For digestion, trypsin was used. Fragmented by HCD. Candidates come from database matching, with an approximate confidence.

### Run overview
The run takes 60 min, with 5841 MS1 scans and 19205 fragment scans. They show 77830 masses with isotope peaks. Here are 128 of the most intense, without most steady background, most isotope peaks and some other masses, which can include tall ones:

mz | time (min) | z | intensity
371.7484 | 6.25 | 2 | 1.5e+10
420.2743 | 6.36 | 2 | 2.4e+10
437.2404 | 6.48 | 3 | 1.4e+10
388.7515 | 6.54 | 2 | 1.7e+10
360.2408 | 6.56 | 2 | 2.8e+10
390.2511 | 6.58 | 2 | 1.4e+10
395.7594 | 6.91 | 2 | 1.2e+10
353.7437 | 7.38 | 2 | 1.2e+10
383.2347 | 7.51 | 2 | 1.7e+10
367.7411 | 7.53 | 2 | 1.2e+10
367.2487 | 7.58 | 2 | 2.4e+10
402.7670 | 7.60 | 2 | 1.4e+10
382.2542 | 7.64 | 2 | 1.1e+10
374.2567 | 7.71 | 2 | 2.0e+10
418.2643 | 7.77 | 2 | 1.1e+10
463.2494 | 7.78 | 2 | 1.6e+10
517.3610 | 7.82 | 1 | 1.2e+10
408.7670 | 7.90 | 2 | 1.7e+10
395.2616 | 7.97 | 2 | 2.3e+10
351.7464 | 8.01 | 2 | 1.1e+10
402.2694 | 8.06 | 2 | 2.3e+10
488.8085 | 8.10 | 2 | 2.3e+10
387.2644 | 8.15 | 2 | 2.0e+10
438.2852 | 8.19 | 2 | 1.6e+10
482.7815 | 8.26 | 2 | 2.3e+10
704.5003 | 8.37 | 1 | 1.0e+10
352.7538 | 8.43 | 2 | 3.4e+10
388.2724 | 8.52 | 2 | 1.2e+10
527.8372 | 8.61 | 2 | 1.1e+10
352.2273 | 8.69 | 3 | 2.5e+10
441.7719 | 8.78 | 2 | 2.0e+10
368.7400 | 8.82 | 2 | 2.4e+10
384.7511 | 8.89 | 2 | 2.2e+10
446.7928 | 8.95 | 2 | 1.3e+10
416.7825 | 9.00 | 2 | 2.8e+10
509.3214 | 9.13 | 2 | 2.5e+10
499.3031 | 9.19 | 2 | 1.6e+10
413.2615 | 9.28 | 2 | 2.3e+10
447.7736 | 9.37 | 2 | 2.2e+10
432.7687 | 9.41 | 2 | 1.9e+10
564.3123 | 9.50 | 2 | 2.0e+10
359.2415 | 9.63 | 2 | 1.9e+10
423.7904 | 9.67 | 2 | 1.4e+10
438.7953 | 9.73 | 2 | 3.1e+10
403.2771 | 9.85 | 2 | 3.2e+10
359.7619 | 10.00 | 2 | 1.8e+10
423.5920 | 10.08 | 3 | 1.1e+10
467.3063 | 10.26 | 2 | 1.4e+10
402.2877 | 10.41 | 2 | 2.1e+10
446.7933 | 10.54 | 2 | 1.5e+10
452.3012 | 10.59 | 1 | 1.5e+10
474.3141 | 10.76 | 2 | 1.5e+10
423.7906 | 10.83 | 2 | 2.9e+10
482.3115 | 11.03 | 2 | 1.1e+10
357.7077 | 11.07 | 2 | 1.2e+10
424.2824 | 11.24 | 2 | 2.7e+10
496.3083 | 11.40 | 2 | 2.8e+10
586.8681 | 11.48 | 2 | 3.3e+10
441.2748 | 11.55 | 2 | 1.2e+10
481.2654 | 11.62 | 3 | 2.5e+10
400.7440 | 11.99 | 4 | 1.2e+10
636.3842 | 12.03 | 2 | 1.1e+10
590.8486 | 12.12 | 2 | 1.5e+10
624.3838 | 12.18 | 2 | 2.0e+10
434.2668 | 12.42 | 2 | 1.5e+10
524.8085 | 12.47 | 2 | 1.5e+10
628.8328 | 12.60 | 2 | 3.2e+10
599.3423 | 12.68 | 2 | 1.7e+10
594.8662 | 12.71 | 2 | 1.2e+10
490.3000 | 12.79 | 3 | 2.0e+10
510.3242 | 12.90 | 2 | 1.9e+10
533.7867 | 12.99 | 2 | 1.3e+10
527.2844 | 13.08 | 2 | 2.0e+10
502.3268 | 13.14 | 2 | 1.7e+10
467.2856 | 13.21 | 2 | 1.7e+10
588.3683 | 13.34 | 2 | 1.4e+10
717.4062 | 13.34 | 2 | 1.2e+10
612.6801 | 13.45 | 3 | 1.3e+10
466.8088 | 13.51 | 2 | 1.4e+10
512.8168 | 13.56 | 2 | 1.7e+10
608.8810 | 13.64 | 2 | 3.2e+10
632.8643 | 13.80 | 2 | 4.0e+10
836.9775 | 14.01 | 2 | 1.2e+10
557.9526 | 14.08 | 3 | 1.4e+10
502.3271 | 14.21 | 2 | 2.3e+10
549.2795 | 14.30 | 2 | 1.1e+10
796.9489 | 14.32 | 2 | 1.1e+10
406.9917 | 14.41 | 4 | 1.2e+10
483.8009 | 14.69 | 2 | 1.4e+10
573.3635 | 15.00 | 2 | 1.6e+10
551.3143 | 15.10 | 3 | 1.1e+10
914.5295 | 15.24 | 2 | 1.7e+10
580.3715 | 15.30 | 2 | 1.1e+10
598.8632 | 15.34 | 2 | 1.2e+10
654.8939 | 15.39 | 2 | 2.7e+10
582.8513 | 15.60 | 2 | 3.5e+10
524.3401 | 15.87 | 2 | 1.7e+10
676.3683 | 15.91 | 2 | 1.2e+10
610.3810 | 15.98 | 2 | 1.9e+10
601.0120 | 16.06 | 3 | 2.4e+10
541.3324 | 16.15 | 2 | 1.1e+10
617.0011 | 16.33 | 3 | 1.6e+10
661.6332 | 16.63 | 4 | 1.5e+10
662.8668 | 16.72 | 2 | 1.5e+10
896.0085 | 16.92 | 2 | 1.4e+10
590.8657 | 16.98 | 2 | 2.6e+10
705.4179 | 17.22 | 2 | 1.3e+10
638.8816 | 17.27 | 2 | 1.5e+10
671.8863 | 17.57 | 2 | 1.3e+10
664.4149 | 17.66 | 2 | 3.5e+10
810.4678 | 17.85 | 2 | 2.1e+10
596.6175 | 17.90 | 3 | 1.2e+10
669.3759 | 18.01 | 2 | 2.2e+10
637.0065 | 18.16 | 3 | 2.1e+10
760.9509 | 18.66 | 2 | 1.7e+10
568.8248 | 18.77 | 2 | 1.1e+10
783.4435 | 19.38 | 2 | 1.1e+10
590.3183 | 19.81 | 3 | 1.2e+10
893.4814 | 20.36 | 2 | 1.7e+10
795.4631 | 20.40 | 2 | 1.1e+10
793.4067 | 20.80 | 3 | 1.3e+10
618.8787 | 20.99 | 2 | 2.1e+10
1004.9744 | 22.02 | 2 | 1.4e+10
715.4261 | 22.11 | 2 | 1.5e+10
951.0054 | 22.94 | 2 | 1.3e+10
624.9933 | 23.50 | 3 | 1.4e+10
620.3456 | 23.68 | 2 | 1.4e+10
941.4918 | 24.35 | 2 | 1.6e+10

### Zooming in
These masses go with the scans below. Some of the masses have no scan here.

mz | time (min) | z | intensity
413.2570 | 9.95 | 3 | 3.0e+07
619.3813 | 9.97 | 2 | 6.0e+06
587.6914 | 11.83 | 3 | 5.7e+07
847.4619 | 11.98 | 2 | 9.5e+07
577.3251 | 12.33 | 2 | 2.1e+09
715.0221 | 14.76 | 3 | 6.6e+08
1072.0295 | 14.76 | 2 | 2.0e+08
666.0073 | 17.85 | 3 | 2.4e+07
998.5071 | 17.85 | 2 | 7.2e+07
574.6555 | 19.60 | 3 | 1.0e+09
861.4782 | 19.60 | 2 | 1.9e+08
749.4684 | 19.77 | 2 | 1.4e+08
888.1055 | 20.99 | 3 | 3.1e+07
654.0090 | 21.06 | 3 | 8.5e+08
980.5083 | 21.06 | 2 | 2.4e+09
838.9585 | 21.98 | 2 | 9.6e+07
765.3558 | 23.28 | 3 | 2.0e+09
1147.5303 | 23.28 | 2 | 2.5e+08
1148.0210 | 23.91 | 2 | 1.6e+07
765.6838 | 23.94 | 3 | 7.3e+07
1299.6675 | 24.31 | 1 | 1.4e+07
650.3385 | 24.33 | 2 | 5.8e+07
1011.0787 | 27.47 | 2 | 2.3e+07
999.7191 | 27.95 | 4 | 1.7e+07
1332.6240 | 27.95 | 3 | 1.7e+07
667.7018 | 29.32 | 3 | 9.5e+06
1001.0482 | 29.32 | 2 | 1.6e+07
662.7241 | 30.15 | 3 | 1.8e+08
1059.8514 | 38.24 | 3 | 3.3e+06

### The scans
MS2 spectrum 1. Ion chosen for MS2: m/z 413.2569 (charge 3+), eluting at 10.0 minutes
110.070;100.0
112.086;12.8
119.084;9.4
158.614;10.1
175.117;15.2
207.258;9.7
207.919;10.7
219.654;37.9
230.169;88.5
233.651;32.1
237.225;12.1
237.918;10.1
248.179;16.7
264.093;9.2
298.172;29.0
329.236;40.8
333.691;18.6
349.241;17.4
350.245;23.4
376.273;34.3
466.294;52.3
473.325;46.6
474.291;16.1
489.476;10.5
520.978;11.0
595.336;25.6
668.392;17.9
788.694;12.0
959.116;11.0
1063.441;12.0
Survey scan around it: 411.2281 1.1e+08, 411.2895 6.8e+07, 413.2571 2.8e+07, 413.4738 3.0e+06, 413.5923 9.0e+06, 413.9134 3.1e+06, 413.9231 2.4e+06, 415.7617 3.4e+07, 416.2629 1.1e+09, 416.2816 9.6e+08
Matched peaks:
110.070,Imm-H
230.169,cleaved tag
233.651,b2++
298.172,b3++
329.236,b1
333.691,b4++
376.273,y1
466.294,b2
473.325,y2
595.336,b3
Suggested sequence: (tmt)-VHEAVPK(tmt)
Posterior probability: 99%
Other contenders: none

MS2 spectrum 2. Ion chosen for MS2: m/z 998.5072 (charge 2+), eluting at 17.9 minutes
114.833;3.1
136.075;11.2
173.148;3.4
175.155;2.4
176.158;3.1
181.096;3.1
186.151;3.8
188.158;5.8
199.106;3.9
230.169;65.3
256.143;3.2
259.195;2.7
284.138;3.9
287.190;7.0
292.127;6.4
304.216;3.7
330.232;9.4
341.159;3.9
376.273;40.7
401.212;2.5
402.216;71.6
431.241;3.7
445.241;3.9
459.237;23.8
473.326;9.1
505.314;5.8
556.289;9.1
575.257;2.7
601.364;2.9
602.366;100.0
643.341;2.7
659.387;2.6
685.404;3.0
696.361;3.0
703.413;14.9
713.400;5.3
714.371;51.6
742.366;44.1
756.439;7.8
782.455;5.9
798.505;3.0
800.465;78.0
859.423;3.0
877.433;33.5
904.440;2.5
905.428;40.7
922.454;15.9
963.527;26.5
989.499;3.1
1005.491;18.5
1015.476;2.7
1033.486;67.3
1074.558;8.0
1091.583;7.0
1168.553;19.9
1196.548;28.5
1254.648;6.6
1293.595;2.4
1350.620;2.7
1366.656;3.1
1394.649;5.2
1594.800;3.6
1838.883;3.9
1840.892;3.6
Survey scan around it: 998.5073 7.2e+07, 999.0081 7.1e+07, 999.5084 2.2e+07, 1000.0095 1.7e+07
Matched peaks:
136.075,Imm-Y
181.096,internal-PT-H2O
199.106,internal-PT
230.169,cleaved tag
256.143,internal-PW-CO
259.195,a1
284.138,internal-PW
287.190,b1
292.127,internal-YQ
341.159,internal-GPW
376.273,y1
402.216,b2
431.241,a3
459.237,b3
505.314,y2
556.289,b4
575.257,internal-PWYQ
602.366,y3
685.404,y4-H2O
703.413,y4
714.371,a5
742.366,b5
782.455,y5-H2O
800.465,y5
877.433,a6
905.428,b6
963.527,y6
989.499,precursor-H2O++
1005.491,a7
1015.476,b7-H2O
1033.486,b7
1074.558,y7-NH3
1091.583,y7
1168.553,a8
1196.548,b8
1254.648,y8
1293.595,b9
1366.656,a10
1394.649,b10
1594.800,y11
Suggested sequence: (tmt)-GDGPWYQYPTPEK(tmt)
Posterior probability: 99%
Other contenders: none

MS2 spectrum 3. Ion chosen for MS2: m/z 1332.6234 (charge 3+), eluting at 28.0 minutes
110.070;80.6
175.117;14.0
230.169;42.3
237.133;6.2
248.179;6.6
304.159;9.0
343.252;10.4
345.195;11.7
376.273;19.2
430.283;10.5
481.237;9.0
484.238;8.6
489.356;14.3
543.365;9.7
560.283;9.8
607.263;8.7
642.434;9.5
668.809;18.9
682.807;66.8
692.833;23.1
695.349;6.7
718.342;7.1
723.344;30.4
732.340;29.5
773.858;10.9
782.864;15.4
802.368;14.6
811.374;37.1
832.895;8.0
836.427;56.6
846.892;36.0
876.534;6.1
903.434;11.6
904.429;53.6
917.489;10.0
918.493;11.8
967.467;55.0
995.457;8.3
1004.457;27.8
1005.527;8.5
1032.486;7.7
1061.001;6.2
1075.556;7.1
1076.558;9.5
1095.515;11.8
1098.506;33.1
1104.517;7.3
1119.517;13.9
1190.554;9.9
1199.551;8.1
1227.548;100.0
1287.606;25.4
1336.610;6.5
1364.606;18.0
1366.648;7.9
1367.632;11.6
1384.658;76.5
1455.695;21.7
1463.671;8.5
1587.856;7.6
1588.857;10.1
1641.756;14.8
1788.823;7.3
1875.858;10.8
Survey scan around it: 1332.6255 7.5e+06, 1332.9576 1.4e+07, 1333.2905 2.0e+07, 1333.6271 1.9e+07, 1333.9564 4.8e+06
Matched peaks:
110.070,Imm-H
175.117,y1
230.169,cleaved tag
237.133,internal-HV
304.159,y2
345.195,b1
481.237,internal-PPASQ
560.283,b4
607.263,y5
682.807,b10++
692.833,y13++
695.349,a5
723.344,b5
732.340,b11++
773.858,b12-H2O++
782.864,b12++
802.368,b13-H2O++
811.374,b13++
836.427,b6
846.892,b14++
903.434,b15++
904.429,y8
967.467,b7
995.457,b17-H2O++
1004.457,b17++
1032.486,y9
1061.001,b18++
1095.515,b19-H2O++
1098.506,b8
1104.517,b19++
1119.517,y10
1190.554,y11
1199.551,a9
1227.548,b9
1287.606,y12
1336.610,a10
1364.606,b10
1366.648,y13-H2O
1367.632,y13-NH3
1384.658,y13
1455.695,y14
1463.671,b11
1641.756,y16
1788.823,y17
1875.858,y18
Suggested sequence: (tmt)-DAGSYLMMEHVTGALSDLSFGEAPPASQPSLSSEER
Posterior probability: 99%
Other contenders: none
Further peaks fit a co-eluting peptide: (tmt)-LSLVC(cam)DSAPGPITMDLTGDLK(tmt)/2 at m/z 1331.21, with y1 376.273, b2 430.283, y2 489.356, b3 543.365, b4 642.434, b6 917.489, b8 1075.556

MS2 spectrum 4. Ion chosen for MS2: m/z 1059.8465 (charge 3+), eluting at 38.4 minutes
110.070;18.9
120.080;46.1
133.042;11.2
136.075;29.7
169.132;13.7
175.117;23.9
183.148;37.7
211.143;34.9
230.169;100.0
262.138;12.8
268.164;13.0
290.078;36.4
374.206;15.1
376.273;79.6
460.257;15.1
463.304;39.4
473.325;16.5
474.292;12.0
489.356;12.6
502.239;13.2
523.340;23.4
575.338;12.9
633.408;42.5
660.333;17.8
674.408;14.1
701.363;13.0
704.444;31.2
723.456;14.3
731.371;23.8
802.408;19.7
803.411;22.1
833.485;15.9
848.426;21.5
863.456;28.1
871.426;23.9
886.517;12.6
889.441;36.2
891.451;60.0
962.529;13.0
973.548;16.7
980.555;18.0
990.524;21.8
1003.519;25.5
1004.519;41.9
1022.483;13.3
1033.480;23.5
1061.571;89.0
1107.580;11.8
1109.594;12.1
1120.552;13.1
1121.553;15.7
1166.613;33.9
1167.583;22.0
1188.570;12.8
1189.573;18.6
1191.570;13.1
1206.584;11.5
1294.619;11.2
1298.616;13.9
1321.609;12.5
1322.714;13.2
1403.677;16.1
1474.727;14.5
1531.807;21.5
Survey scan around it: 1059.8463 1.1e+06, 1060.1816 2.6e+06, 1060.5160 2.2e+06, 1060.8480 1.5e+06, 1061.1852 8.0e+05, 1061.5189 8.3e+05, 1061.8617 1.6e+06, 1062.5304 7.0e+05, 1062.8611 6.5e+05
Matched peaks:
120.080,Imm-F
136.075,Imm-Y
175.117,y1
230.169,cleaved tag
460.257,b2
660.333,b4
731.371,b5
802.408,b6
871.426,b7-H2O
889.441,b7
1003.519,y8
1188.570,y20++
1206.584,b10
Suggested sequence: (tmt)-TEAEAASMVSMPLYAVMYPVFNELER
Posterior probability: 90%
Other contenders: none

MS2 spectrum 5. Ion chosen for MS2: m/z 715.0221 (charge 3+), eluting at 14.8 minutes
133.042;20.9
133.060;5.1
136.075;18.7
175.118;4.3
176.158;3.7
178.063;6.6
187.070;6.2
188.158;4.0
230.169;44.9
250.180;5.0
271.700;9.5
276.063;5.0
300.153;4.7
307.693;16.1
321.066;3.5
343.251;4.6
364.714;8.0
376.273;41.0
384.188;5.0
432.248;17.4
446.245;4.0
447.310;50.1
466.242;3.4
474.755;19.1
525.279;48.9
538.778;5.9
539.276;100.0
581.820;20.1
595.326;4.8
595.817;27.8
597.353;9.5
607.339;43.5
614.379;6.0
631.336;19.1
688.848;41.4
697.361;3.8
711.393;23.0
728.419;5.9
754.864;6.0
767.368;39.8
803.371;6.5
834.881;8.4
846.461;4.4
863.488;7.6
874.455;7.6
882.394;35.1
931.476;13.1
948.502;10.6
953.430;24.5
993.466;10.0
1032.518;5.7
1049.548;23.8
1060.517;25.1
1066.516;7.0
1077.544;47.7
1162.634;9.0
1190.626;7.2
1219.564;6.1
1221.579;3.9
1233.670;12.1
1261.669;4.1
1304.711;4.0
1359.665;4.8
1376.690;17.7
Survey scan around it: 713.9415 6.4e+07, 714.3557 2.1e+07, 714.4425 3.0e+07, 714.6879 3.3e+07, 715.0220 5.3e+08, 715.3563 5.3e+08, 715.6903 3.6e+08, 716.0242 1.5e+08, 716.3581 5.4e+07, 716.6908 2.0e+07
Matched peaks:
133.042,Imm-C(cam)
136.075,Imm-Y
187.070,internal-GE
230.169,cleaved tag
250.180,b2++
276.063,internal-DC(cam)
300.153,internal-GEL
307.693,b3++
321.066,internal-C(cam)C(cam)
343.251,b1
364.714,b4++
376.273,y1
384.188,y4++
446.245,b5++
447.310,y2
466.242,b6-NH3++
474.755,b6++
539.276,b7++
595.817,b8++
597.353,b3-NH3
607.339,y3
614.379,b3
631.336,b9++
688.848,b10++
711.393,b4-NH3
728.419,b4
767.368,y4
874.455,b5-NH3
882.394,y5
931.476,b6-NH3
948.502,b6
953.430,y6
1049.548,a7
1060.517,b7-NH3
1066.516,y7
1077.544,b7
1162.634,a8
1190.626,b8
1233.670,a9
1261.669,b9
1359.665,b10-NH3
1376.690,b10
Suggested sequence: (tmt)-LRDNYGELADC(cam)C(cam)AK(tmt)
Posterior probability: 99%
Other contenders: none

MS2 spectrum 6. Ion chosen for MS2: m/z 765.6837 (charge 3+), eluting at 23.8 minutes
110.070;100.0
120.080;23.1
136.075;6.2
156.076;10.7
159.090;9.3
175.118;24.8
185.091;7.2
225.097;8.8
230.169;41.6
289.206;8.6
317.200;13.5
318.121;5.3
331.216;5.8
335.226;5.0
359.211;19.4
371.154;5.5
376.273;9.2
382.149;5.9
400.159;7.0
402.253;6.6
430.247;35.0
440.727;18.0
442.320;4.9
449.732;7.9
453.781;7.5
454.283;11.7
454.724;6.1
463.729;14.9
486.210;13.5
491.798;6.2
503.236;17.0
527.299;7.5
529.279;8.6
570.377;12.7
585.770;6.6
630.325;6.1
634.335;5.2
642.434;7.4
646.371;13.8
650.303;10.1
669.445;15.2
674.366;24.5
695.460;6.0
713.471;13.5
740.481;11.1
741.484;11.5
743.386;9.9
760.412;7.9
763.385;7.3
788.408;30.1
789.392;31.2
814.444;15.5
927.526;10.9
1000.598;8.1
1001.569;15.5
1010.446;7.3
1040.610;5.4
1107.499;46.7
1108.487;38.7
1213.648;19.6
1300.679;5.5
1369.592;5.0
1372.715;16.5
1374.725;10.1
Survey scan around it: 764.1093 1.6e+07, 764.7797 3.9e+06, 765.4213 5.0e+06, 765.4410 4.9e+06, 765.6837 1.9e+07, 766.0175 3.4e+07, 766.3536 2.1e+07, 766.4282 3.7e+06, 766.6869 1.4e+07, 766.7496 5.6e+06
Matched peaks:
110.070,Imm-H
120.080,Imm-F
175.118,y1
185.091,internal-PS
230.169,cleaved tag
318.121,y2-NH3
331.216,a1
359.211,b1
400.159,internal-FN(deam)H
402.253,a2
430.247,b2
454.724,b6-H2O++
463.729,b6++
486.210,y4-NH3
503.236,y4
527.299,b3
585.770,b8-H2O++
646.371,a4
650.303,y5
674.366,b4
763.385,y6
789.392,b5
1010.446,y8
1107.499,y9
1369.592,y11
Suggested sequence: (tmt)-EAPFN(deam)HFDPSC(cam)LFPAC(cam)R
Posterior probability: 95%
Other contenders: none

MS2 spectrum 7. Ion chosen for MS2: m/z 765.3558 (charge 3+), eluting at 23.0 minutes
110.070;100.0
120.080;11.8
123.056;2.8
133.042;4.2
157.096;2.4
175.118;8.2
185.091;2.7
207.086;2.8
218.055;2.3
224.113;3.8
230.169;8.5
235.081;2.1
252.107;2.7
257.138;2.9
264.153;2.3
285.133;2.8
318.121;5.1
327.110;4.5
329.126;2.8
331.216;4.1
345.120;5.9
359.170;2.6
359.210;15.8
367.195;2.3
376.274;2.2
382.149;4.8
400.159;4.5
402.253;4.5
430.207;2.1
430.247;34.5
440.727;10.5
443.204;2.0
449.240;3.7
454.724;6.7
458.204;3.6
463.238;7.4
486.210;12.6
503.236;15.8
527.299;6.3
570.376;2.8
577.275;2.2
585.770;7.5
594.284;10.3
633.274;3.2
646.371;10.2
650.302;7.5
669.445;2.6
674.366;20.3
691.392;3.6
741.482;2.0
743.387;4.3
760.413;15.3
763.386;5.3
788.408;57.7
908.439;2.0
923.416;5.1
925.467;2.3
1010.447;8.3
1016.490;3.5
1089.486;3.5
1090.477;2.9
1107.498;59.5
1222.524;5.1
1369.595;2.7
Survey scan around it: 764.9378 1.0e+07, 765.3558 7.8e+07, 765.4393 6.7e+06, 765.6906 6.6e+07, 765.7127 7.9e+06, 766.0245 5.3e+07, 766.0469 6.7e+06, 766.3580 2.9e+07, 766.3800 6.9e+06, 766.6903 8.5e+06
Relative to scan 6, the neutral mass is about 0.98 Da lighter. The peaks in common include scan 6's b4, y1, y4, y5, y6, y8, y9 and y11. Moved by the same mass, divided by the ion's charge: that scan's b5 to 788.408, b6++ to 463.238.
Matched peaks:
110.070,Imm-H
120.080,Imm-F
133.042,Imm-C(cam)
157.096,internal-PS-CO
175.118,y1
185.091,internal-PS
224.113,internal-NH-CO
230.169,cleaved tag
252.107,internal-NH
257.138,internal-HF-CO
285.133,internal-HF
318.121,y2-NH3
327.110,internal-PSC(cam)-H2O
329.126,internal-PAC(cam)
331.216,a1
345.120,internal-PSC(cam)
359.170,internal-PFN
359.210,b1
400.159,internal-HFD
402.253,a2
430.207,internal-APFN
430.247,b2
454.724,b6-NH3++
458.204,internal-PSC(cam)L
463.238,b6++
486.210,y4-NH3
503.236,y4
527.299,b3
585.770,b8-NH3++
594.284,b8++
633.274,y5-NH3
646.371,a4
650.302,y5
674.366,b4
760.413,a5
763.386,y6
788.408,b5
908.439,b6-NH3
923.416,y7
925.467,b6
1010.447,y8
1089.486,y9-H2O
1090.477,y9-NH3
1107.498,y9
1222.524,y10
1369.595,y11
Suggested sequence: (tmt)-EAPFNHFDPSC(cam)LFPAC(cam)R
Posterior probability: 99%
Other contenders: none

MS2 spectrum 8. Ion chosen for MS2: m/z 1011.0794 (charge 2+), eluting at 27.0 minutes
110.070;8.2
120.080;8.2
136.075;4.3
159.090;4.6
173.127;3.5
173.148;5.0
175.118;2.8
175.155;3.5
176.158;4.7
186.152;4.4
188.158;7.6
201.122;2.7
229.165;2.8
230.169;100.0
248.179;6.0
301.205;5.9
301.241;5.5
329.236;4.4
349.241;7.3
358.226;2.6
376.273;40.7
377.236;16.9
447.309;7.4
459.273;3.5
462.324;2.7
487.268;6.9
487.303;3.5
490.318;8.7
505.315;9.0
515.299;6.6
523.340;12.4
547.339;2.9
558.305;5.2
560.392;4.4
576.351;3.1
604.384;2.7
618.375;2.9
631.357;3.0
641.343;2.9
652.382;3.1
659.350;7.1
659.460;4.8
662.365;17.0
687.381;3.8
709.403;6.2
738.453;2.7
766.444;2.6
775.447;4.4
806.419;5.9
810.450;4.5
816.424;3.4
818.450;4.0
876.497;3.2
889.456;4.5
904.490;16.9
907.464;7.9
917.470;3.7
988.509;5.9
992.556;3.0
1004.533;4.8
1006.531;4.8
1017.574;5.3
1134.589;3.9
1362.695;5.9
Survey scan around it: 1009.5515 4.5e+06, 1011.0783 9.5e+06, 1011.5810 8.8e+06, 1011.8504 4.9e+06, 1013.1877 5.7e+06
Matched peaks:
120.080,Imm-F
230.169,cleaved tag
301.205,b1
358.226,b2
376.273,y1
447.309,y2
459.273,a3
487.268,b3
558.305,b4
560.392,y3
631.357,a5
641.343,b5-H2O
659.350,b5
659.460,y4
806.419,b6
889.456,b7-H2O
907.464,b7
1006.531,b8
1134.589,b9
1362.695,b11
Suggested sequence: (tmt)-AGEATFTVQLDVLAK(tmt)
Posterior probability: 99%
Other contenders: none
Further peaks fit a co-eluting peptide: (tmt)-FLGDIEIWNQAEK(tmt)/2 at m/z 1011.05, with b2 490.318, y2 505.315, b3 547.339, y3 576.351, b4 662.365, b5 775.447, y5 818.450, b6 904.490, y6 1004.533, b7 1017.574

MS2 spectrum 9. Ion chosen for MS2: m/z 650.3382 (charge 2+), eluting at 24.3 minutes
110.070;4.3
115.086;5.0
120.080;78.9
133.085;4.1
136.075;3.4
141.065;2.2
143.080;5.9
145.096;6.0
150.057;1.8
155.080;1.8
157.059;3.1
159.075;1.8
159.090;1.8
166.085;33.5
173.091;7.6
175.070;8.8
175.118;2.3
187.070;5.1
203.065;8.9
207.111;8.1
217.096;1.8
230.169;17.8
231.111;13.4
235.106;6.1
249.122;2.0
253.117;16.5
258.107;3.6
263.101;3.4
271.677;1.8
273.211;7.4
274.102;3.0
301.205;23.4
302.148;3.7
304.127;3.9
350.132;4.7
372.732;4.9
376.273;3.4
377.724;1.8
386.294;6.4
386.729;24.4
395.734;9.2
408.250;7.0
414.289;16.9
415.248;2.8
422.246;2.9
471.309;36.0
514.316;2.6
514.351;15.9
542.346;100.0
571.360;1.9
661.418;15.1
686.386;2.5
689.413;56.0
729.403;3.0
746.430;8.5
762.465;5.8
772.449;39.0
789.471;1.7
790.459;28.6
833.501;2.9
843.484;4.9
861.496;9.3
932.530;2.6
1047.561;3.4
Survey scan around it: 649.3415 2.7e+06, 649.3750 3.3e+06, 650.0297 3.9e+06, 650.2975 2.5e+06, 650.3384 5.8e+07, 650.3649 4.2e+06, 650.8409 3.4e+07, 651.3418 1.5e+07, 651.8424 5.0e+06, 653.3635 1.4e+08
Matched peaks:
115.086,internal-AA-CO
120.080,Imm-F
143.080,internal-AA
145.096,internal-TA-CO
155.080,internal-TA-H2O
159.075,internal-AD-CO
166.085,y1
173.091,internal-TA
175.070,internal-DS-CO
187.070,internal-AD
203.065,internal-DS
230.169,cleaved tag
231.111,internal-FT-H2O
235.106,y2-H2O
249.122,internal-FT
253.117,y2
258.107,internal-AAD
273.211,a1
274.102,internal-ADS
301.205,b1
350.132,y3-H2O
386.294,a2
414.289,b2
471.309,b3
514.351,a4
542.346,b4
661.418,a5
689.413,b5
762.465,a6
772.449,b6-H2O
790.459,b6
833.501,a7
843.484,b7-H2O
861.496,b7
932.530,b8
1047.561,b9
Suggested sequence: (tmt)-AIGAFTAADSF
Posterior probability: 99%
Other contenders: none

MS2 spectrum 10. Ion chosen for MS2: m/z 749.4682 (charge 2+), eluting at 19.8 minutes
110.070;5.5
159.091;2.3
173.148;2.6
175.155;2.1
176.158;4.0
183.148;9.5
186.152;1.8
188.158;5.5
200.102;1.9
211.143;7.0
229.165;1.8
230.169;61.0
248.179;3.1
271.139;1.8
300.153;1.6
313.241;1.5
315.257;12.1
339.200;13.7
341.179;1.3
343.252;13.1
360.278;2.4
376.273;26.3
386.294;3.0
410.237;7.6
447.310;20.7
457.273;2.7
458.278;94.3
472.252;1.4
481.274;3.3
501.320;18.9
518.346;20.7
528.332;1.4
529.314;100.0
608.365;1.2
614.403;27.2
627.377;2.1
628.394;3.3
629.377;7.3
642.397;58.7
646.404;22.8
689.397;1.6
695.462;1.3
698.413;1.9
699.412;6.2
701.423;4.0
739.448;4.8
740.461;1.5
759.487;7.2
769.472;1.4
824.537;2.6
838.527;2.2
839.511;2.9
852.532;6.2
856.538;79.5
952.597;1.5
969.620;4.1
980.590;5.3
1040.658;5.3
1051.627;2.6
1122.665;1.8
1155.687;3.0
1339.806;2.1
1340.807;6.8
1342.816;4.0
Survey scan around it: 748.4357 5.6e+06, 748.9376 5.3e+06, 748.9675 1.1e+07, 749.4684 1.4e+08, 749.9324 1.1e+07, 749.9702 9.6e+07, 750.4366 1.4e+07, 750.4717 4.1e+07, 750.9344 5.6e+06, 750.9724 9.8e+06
Matched peaks:
183.148,internal-IP-CO
200.102,internal-QA
211.143,internal-IP
230.169,cleaved tag
271.139,internal-QAA
300.153,internal-DAI
315.257,a1
339.200,internal-PIQ
343.252,b1
376.273,y1
410.237,internal-PIQA
447.310,y2
458.278,b2
481.274,internal-PIQAA
501.320,a3
518.346,y3
529.314,b3
614.403,a4
628.394,y4-H2O
629.377,y4-NH3
642.397,b4
646.404,y4
739.448,b5
740.461,precursor-H2O++
759.487,y5
824.537,a6
839.511,y6-NH3
852.532,b6
856.538,y6
952.597,y7-NH3
969.620,y7
980.590,b7
1040.658,y8
1051.627,b8
1122.665,b9
1155.687,y9
Suggested sequence: (tmt)-LDAIPIQAAK(tmt)
Posterior probability: 99%
Other contenders: none

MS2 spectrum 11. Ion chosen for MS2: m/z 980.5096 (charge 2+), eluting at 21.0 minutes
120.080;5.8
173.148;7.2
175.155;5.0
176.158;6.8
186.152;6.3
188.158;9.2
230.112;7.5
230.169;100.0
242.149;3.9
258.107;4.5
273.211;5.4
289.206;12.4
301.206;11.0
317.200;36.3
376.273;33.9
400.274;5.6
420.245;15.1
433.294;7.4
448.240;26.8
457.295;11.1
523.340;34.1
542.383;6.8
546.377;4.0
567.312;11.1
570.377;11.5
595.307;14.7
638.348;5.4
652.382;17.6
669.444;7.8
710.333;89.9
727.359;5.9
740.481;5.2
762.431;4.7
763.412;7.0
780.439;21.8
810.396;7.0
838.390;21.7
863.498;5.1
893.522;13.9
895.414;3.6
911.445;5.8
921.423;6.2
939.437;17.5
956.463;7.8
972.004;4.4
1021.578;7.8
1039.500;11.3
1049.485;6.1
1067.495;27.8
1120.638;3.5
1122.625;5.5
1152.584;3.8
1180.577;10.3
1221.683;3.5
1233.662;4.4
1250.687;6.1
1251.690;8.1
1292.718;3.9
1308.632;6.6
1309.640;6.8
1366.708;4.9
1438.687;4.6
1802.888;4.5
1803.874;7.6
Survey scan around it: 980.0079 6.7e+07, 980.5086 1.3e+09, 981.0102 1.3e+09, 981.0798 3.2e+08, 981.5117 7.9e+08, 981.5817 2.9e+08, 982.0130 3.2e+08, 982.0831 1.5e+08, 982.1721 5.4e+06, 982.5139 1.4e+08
Matched peaks:
120.080,Imm-F
230.112,internal-QT
230.169,cleaved tag
242.149,internal-QI
258.107,internal-QE
289.206,a1
317.200,b1
376.273,y1
420.245,a2
448.240,b2
523.340,y2
567.312,a3
595.307,b3
652.382,y3
710.333,b4
762.431,y4-H2O
763.412,y4-NH3
780.439,y4
810.396,a5
838.390,b5
893.522,y5
911.445,a6
921.423,b6-H2O
939.437,b6
972.004,precursor-NH3++
1021.578,y6
1039.500,a7
1049.485,b7-H2O
1067.495,b7
1122.625,y7
1152.584,a8
1180.577,b8
1233.662,y8-NH3
1250.687,y8
1251.690,y8 isotope
1308.632,b9
1309.640,b9 isotope
Suggested sequence: (tmt)-SMFDQTQIQEFK(tmt)
Posterior probability: 99%
Other contenders: none

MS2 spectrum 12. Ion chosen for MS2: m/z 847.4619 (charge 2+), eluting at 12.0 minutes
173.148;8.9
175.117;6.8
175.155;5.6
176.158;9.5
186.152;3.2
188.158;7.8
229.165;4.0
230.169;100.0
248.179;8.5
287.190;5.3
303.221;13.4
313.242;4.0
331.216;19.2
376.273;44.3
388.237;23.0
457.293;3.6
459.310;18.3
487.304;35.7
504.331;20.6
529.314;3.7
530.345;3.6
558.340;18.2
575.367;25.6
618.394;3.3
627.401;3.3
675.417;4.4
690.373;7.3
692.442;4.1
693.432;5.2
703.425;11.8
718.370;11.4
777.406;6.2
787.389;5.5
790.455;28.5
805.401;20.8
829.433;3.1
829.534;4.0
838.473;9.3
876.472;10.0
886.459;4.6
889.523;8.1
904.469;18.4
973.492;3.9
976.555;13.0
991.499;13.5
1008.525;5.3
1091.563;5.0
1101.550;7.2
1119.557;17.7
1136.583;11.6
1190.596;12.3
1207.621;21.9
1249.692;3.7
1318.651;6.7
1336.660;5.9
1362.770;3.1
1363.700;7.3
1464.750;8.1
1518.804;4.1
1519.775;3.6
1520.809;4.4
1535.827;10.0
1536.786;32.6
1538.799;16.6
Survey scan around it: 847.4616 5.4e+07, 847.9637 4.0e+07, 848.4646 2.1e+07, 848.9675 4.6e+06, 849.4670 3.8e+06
Matched peaks:
230.169,cleaved tag
303.221,a1
331.216,b1
376.273,y1
388.237,b2
459.310,a3
487.304,b3
504.331,y2
530.345,a4
558.340,b4
575.367,y3
690.373,a5
703.425,y4
718.370,b5
777.406,a6
787.389,b6-H2O
790.455,y5
805.401,b6
876.472,a7
886.459,b7-H2O
889.523,y6
904.469,b7
973.492,b8-H2O
976.555,y7
991.499,b8
1091.563,a9
1101.550,b9-H2O
1119.557,b9
1136.583,y8
1190.596,b10
1207.621,y9
1318.651,b11
1363.700,y11
Suggested sequence: (tmt)-TGVAC(cam)SVSQAQK(tmt)
Posterior probability: 99%
Other contenders: none

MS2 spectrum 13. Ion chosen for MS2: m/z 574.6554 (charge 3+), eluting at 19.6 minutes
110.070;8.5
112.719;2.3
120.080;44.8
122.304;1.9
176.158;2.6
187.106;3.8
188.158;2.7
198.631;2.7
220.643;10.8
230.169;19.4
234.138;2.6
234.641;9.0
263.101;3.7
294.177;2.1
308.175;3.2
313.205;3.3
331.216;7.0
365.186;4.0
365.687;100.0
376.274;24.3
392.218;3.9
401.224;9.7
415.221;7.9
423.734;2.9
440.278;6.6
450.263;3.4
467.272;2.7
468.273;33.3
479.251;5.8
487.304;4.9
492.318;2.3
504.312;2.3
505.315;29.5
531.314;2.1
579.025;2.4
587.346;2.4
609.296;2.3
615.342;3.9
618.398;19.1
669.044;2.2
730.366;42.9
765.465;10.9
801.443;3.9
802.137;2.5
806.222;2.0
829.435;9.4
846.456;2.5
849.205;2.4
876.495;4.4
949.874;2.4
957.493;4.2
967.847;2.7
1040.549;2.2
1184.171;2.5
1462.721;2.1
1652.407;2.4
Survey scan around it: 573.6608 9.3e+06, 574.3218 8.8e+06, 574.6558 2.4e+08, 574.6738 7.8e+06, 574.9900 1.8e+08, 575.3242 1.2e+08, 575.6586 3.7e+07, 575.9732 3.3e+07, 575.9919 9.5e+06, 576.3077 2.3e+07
Matched peaks:
110.070,Imm-H
120.080,Imm-F
230.169,cleaved tag
234.641,b2++
263.101,internal-FD
308.175,b3++
331.216,b1
365.687,b4++
376.274,y1
415.221,b5++
440.278,a2
450.263,b2-H2O
468.273,b2
479.251,b6++
487.304,y2-H2O
505.315,y2
587.346,a3
615.342,b3
618.398,y3
730.366,b4
765.465,y4
801.443,a5
829.435,b5
876.495,y5-NH3
957.493,b6
Suggested sequence: (tmt)-THFDVQFLEK(tmt)
Posterior probability: 99%
Other contenders: none

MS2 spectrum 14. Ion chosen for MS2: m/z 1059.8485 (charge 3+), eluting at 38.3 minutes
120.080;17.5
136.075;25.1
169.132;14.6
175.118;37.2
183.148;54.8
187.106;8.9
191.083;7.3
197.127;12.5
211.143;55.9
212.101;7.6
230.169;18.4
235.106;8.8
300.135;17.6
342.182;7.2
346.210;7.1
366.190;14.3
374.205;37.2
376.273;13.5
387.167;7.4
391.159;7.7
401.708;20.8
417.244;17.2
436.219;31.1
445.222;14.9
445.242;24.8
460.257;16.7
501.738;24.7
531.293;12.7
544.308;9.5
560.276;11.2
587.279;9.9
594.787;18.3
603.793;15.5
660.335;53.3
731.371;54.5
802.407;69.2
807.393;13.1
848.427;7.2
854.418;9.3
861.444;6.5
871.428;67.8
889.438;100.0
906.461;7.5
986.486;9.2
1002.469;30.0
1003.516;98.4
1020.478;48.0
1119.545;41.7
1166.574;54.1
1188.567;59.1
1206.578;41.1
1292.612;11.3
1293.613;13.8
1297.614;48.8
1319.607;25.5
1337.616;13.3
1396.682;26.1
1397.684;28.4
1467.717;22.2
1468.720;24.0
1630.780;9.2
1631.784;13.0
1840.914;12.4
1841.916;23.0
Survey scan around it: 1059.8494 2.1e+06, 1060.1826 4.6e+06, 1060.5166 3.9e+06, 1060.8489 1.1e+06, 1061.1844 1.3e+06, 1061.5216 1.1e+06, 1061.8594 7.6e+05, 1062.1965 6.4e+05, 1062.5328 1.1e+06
Same precursor as scan 4 and at about the same time. Recurring here: scan 4's b4, b5, b6, b7, b10, y1, y8 and y20++.
Matched peaks:
120.080,Imm-F
136.075,Imm-Y
169.132,internal-PV-CO
175.118,y1
183.148,internal-PL-CO
187.106,internal-VS
197.127,internal-PV
211.143,internal-PL
230.169,cleaved tag
235.106,internal-YA
342.182,internal-MPL
374.205,internal-PLY
391.159,internal-FNE
417.244,y3
445.222,y7-NH3++
445.242,internal-PLYA
460.257,b2
531.293,b3
544.308,internal-PLYAV
587.279,internal-PVFNE
660.335,b4
731.371,b5
802.407,b6
807.393,y6
861.444,a7
871.428,b7-H2O
889.438,b7
906.461,y7
986.486,y16++
1002.469,b8-H2O
1003.516,y8
1020.478,b8
1119.545,b9
1166.574,y9
1188.567,y20++
1206.578,b10
1297.614,y10
1319.607,b11-H2O
1337.616,b11
1396.682,y11
1397.684,y11 isotope
1467.717,y12
1468.720,y12 isotope
1630.780,y13
1631.784,y13 isotope
1840.914,y15
1841.916,y15 isotope
Suggested sequence: (tmt)-TEAEAASMVSMPLYAVMYPVFNELER
Posterior probability: 98%
Other contenders: none

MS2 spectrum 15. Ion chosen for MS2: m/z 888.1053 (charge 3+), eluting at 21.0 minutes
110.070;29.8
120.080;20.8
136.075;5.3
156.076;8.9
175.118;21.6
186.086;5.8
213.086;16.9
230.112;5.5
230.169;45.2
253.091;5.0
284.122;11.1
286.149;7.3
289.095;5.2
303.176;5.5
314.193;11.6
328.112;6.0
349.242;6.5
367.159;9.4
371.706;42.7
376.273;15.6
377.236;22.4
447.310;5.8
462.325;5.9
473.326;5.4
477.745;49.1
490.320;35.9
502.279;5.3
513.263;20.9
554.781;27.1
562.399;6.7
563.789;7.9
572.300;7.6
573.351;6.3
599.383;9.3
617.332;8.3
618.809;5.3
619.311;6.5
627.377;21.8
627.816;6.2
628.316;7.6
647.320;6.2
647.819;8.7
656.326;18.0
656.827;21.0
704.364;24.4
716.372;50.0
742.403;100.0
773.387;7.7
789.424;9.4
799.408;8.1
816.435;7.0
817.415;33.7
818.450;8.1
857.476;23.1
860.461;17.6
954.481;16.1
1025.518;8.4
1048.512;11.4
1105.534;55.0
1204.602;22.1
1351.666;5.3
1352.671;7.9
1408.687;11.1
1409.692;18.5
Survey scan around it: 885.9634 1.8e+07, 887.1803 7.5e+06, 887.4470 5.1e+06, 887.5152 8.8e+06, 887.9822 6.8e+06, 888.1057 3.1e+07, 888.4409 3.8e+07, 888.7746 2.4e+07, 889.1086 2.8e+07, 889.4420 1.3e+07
Matched peaks:
110.070,Imm-H
120.080,Imm-F
175.118,y1
186.086,internal-QG
213.086,internal-DP
230.112,internal-TQ
230.169,cleaved tag
253.091,internal-HD
284.122,internal-PDA
286.149,y2-NH3
289.095,internal-GC(cam)A
303.176,y2
314.193,b3++
328.112,internal-DPD
349.242,a1
371.706,b4++
377.236,b1
462.325,a2
477.745,b6++
490.320,b2
513.263,b7++
554.781,b8-H2O++
563.789,b8++
599.383,a3
617.332,y5
618.809,b9-H2O++
619.311,b9-H2O++ isotope
627.377,b3
627.816,b9++
628.316,b9++ isotope
647.320,b10-H2O++
647.819,b10-H2O++ isotope
656.326,b10++
656.827,b10++ isotope
704.364,y6
742.403,b4
954.481,b6
1025.518,b7
1048.512,y9
1105.534,y10
1204.602,y11
1351.666,y12
1352.671,y12 isotope
1408.687,y13
1409.692,y13 isotope
Suggested sequence: (tmt)-FLHDPDATQGFVGC(cam)ALSSNIQR
Posterior probability: 99%
Other contenders: none

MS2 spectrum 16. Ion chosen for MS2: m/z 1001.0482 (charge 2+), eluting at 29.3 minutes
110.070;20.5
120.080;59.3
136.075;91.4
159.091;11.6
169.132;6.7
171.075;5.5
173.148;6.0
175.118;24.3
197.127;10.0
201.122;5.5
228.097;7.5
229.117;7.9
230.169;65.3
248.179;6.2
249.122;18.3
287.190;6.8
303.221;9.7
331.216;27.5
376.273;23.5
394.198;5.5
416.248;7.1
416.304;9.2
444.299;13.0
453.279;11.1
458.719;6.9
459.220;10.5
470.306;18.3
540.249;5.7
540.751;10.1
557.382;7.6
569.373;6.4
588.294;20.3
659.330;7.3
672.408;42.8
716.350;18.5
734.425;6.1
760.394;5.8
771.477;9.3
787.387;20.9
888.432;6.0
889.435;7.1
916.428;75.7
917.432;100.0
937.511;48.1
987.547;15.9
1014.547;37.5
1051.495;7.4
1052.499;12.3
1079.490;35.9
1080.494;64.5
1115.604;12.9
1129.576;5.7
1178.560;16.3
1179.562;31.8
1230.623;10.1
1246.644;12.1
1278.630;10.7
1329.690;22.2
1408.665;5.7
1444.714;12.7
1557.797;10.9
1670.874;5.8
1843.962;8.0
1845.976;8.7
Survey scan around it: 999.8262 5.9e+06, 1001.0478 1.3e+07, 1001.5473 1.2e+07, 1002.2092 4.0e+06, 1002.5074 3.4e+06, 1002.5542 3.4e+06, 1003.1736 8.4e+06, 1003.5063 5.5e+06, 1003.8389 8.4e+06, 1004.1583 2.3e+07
Matched peaks:
159.091,Imm-W
175.118,y1
230.169,cleaved tag
303.221,a1
331.216,b1
416.304,a2
444.299,b2
453.279,y4-NH3
470.306,y4
557.382,b3
569.373,y5
672.408,b4
771.477,b5
987.547,b7
1014.547,y8
1115.604,b8
1129.576,y9
1230.623,y10
1246.644,b9
1329.690,y11
1444.714,y12
1557.797,y13
1670.874,y14
Suggested sequence: (tmt)-TILDVTDQMWVPVVR
Posterior probability: 99%
Other contenders: none

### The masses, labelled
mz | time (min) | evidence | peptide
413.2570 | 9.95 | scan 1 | (tmt)-VHEAVPK(tmt)
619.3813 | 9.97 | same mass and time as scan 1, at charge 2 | (tmt)-VHEAVPK(tmt)
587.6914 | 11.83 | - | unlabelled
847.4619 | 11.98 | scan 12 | (tmt)-TGVAC(cam)SVSQAQK(tmt)
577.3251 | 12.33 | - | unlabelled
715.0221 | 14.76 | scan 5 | (tmt)-LRDNYGELADC(cam)C(cam)AK(tmt)
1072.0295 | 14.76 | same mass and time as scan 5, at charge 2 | (tmt)-LRDNYGELADC(cam)C(cam)AK(tmt)
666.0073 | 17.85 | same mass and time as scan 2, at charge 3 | (tmt)-GDGPWYQYPTPEK(tmt)
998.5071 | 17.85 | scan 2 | (tmt)-GDGPWYQYPTPEK(tmt)
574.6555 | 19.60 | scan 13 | (tmt)-THFDVQFLEK(tmt)
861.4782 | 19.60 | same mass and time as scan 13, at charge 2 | (tmt)-THFDVQFLEK(tmt)
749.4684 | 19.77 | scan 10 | (tmt)-LDAIPIQAAK(tmt)
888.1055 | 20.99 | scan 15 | (tmt)-FLHDPDATQGFVGC(cam)ALSSNIQR
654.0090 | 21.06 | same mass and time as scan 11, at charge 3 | (tmt)-SMFDQTQIQEFK(tmt)
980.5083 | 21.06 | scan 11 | (tmt)-SMFDQTQIQEFK(tmt)
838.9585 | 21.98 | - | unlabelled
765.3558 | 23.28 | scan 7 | (tmt)-EAPFNHFDPSC(cam)LFPAC(cam)R
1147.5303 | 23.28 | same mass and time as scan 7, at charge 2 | (tmt)-EAPFNHFDPSC(cam)LFPAC(cam)R
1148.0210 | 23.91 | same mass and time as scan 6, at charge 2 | (tmt)-EAPFN(deam)HFDPSC(cam)LFPAC(cam)R
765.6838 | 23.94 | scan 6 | (tmt)-EAPFN(deam)HFDPSC(cam)LFPAC(cam)R
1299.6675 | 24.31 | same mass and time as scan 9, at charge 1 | (tmt)-AIGAFTAADSF
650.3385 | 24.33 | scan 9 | (tmt)-AIGAFTAADSF
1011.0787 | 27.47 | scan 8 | (tmt)-AGEATFTVQLDVLAK(tmt)
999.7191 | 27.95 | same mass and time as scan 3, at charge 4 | (tmt)-DAGSYLMMEHVTGALSDLSFGEAPPASQPSLSSEER
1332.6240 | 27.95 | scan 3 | (tmt)-DAGSYLMMEHVTGALSDLSFGEAPPASQPSLSSEER
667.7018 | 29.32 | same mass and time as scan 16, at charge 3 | (tmt)-TILDVTDQMWVPVVR
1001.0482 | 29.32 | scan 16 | (tmt)-TILDVTDQMWVPVVR
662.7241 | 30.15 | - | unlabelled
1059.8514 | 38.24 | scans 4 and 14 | (tmt)-TEAEAASMVSMPLYAVMYPVFNELER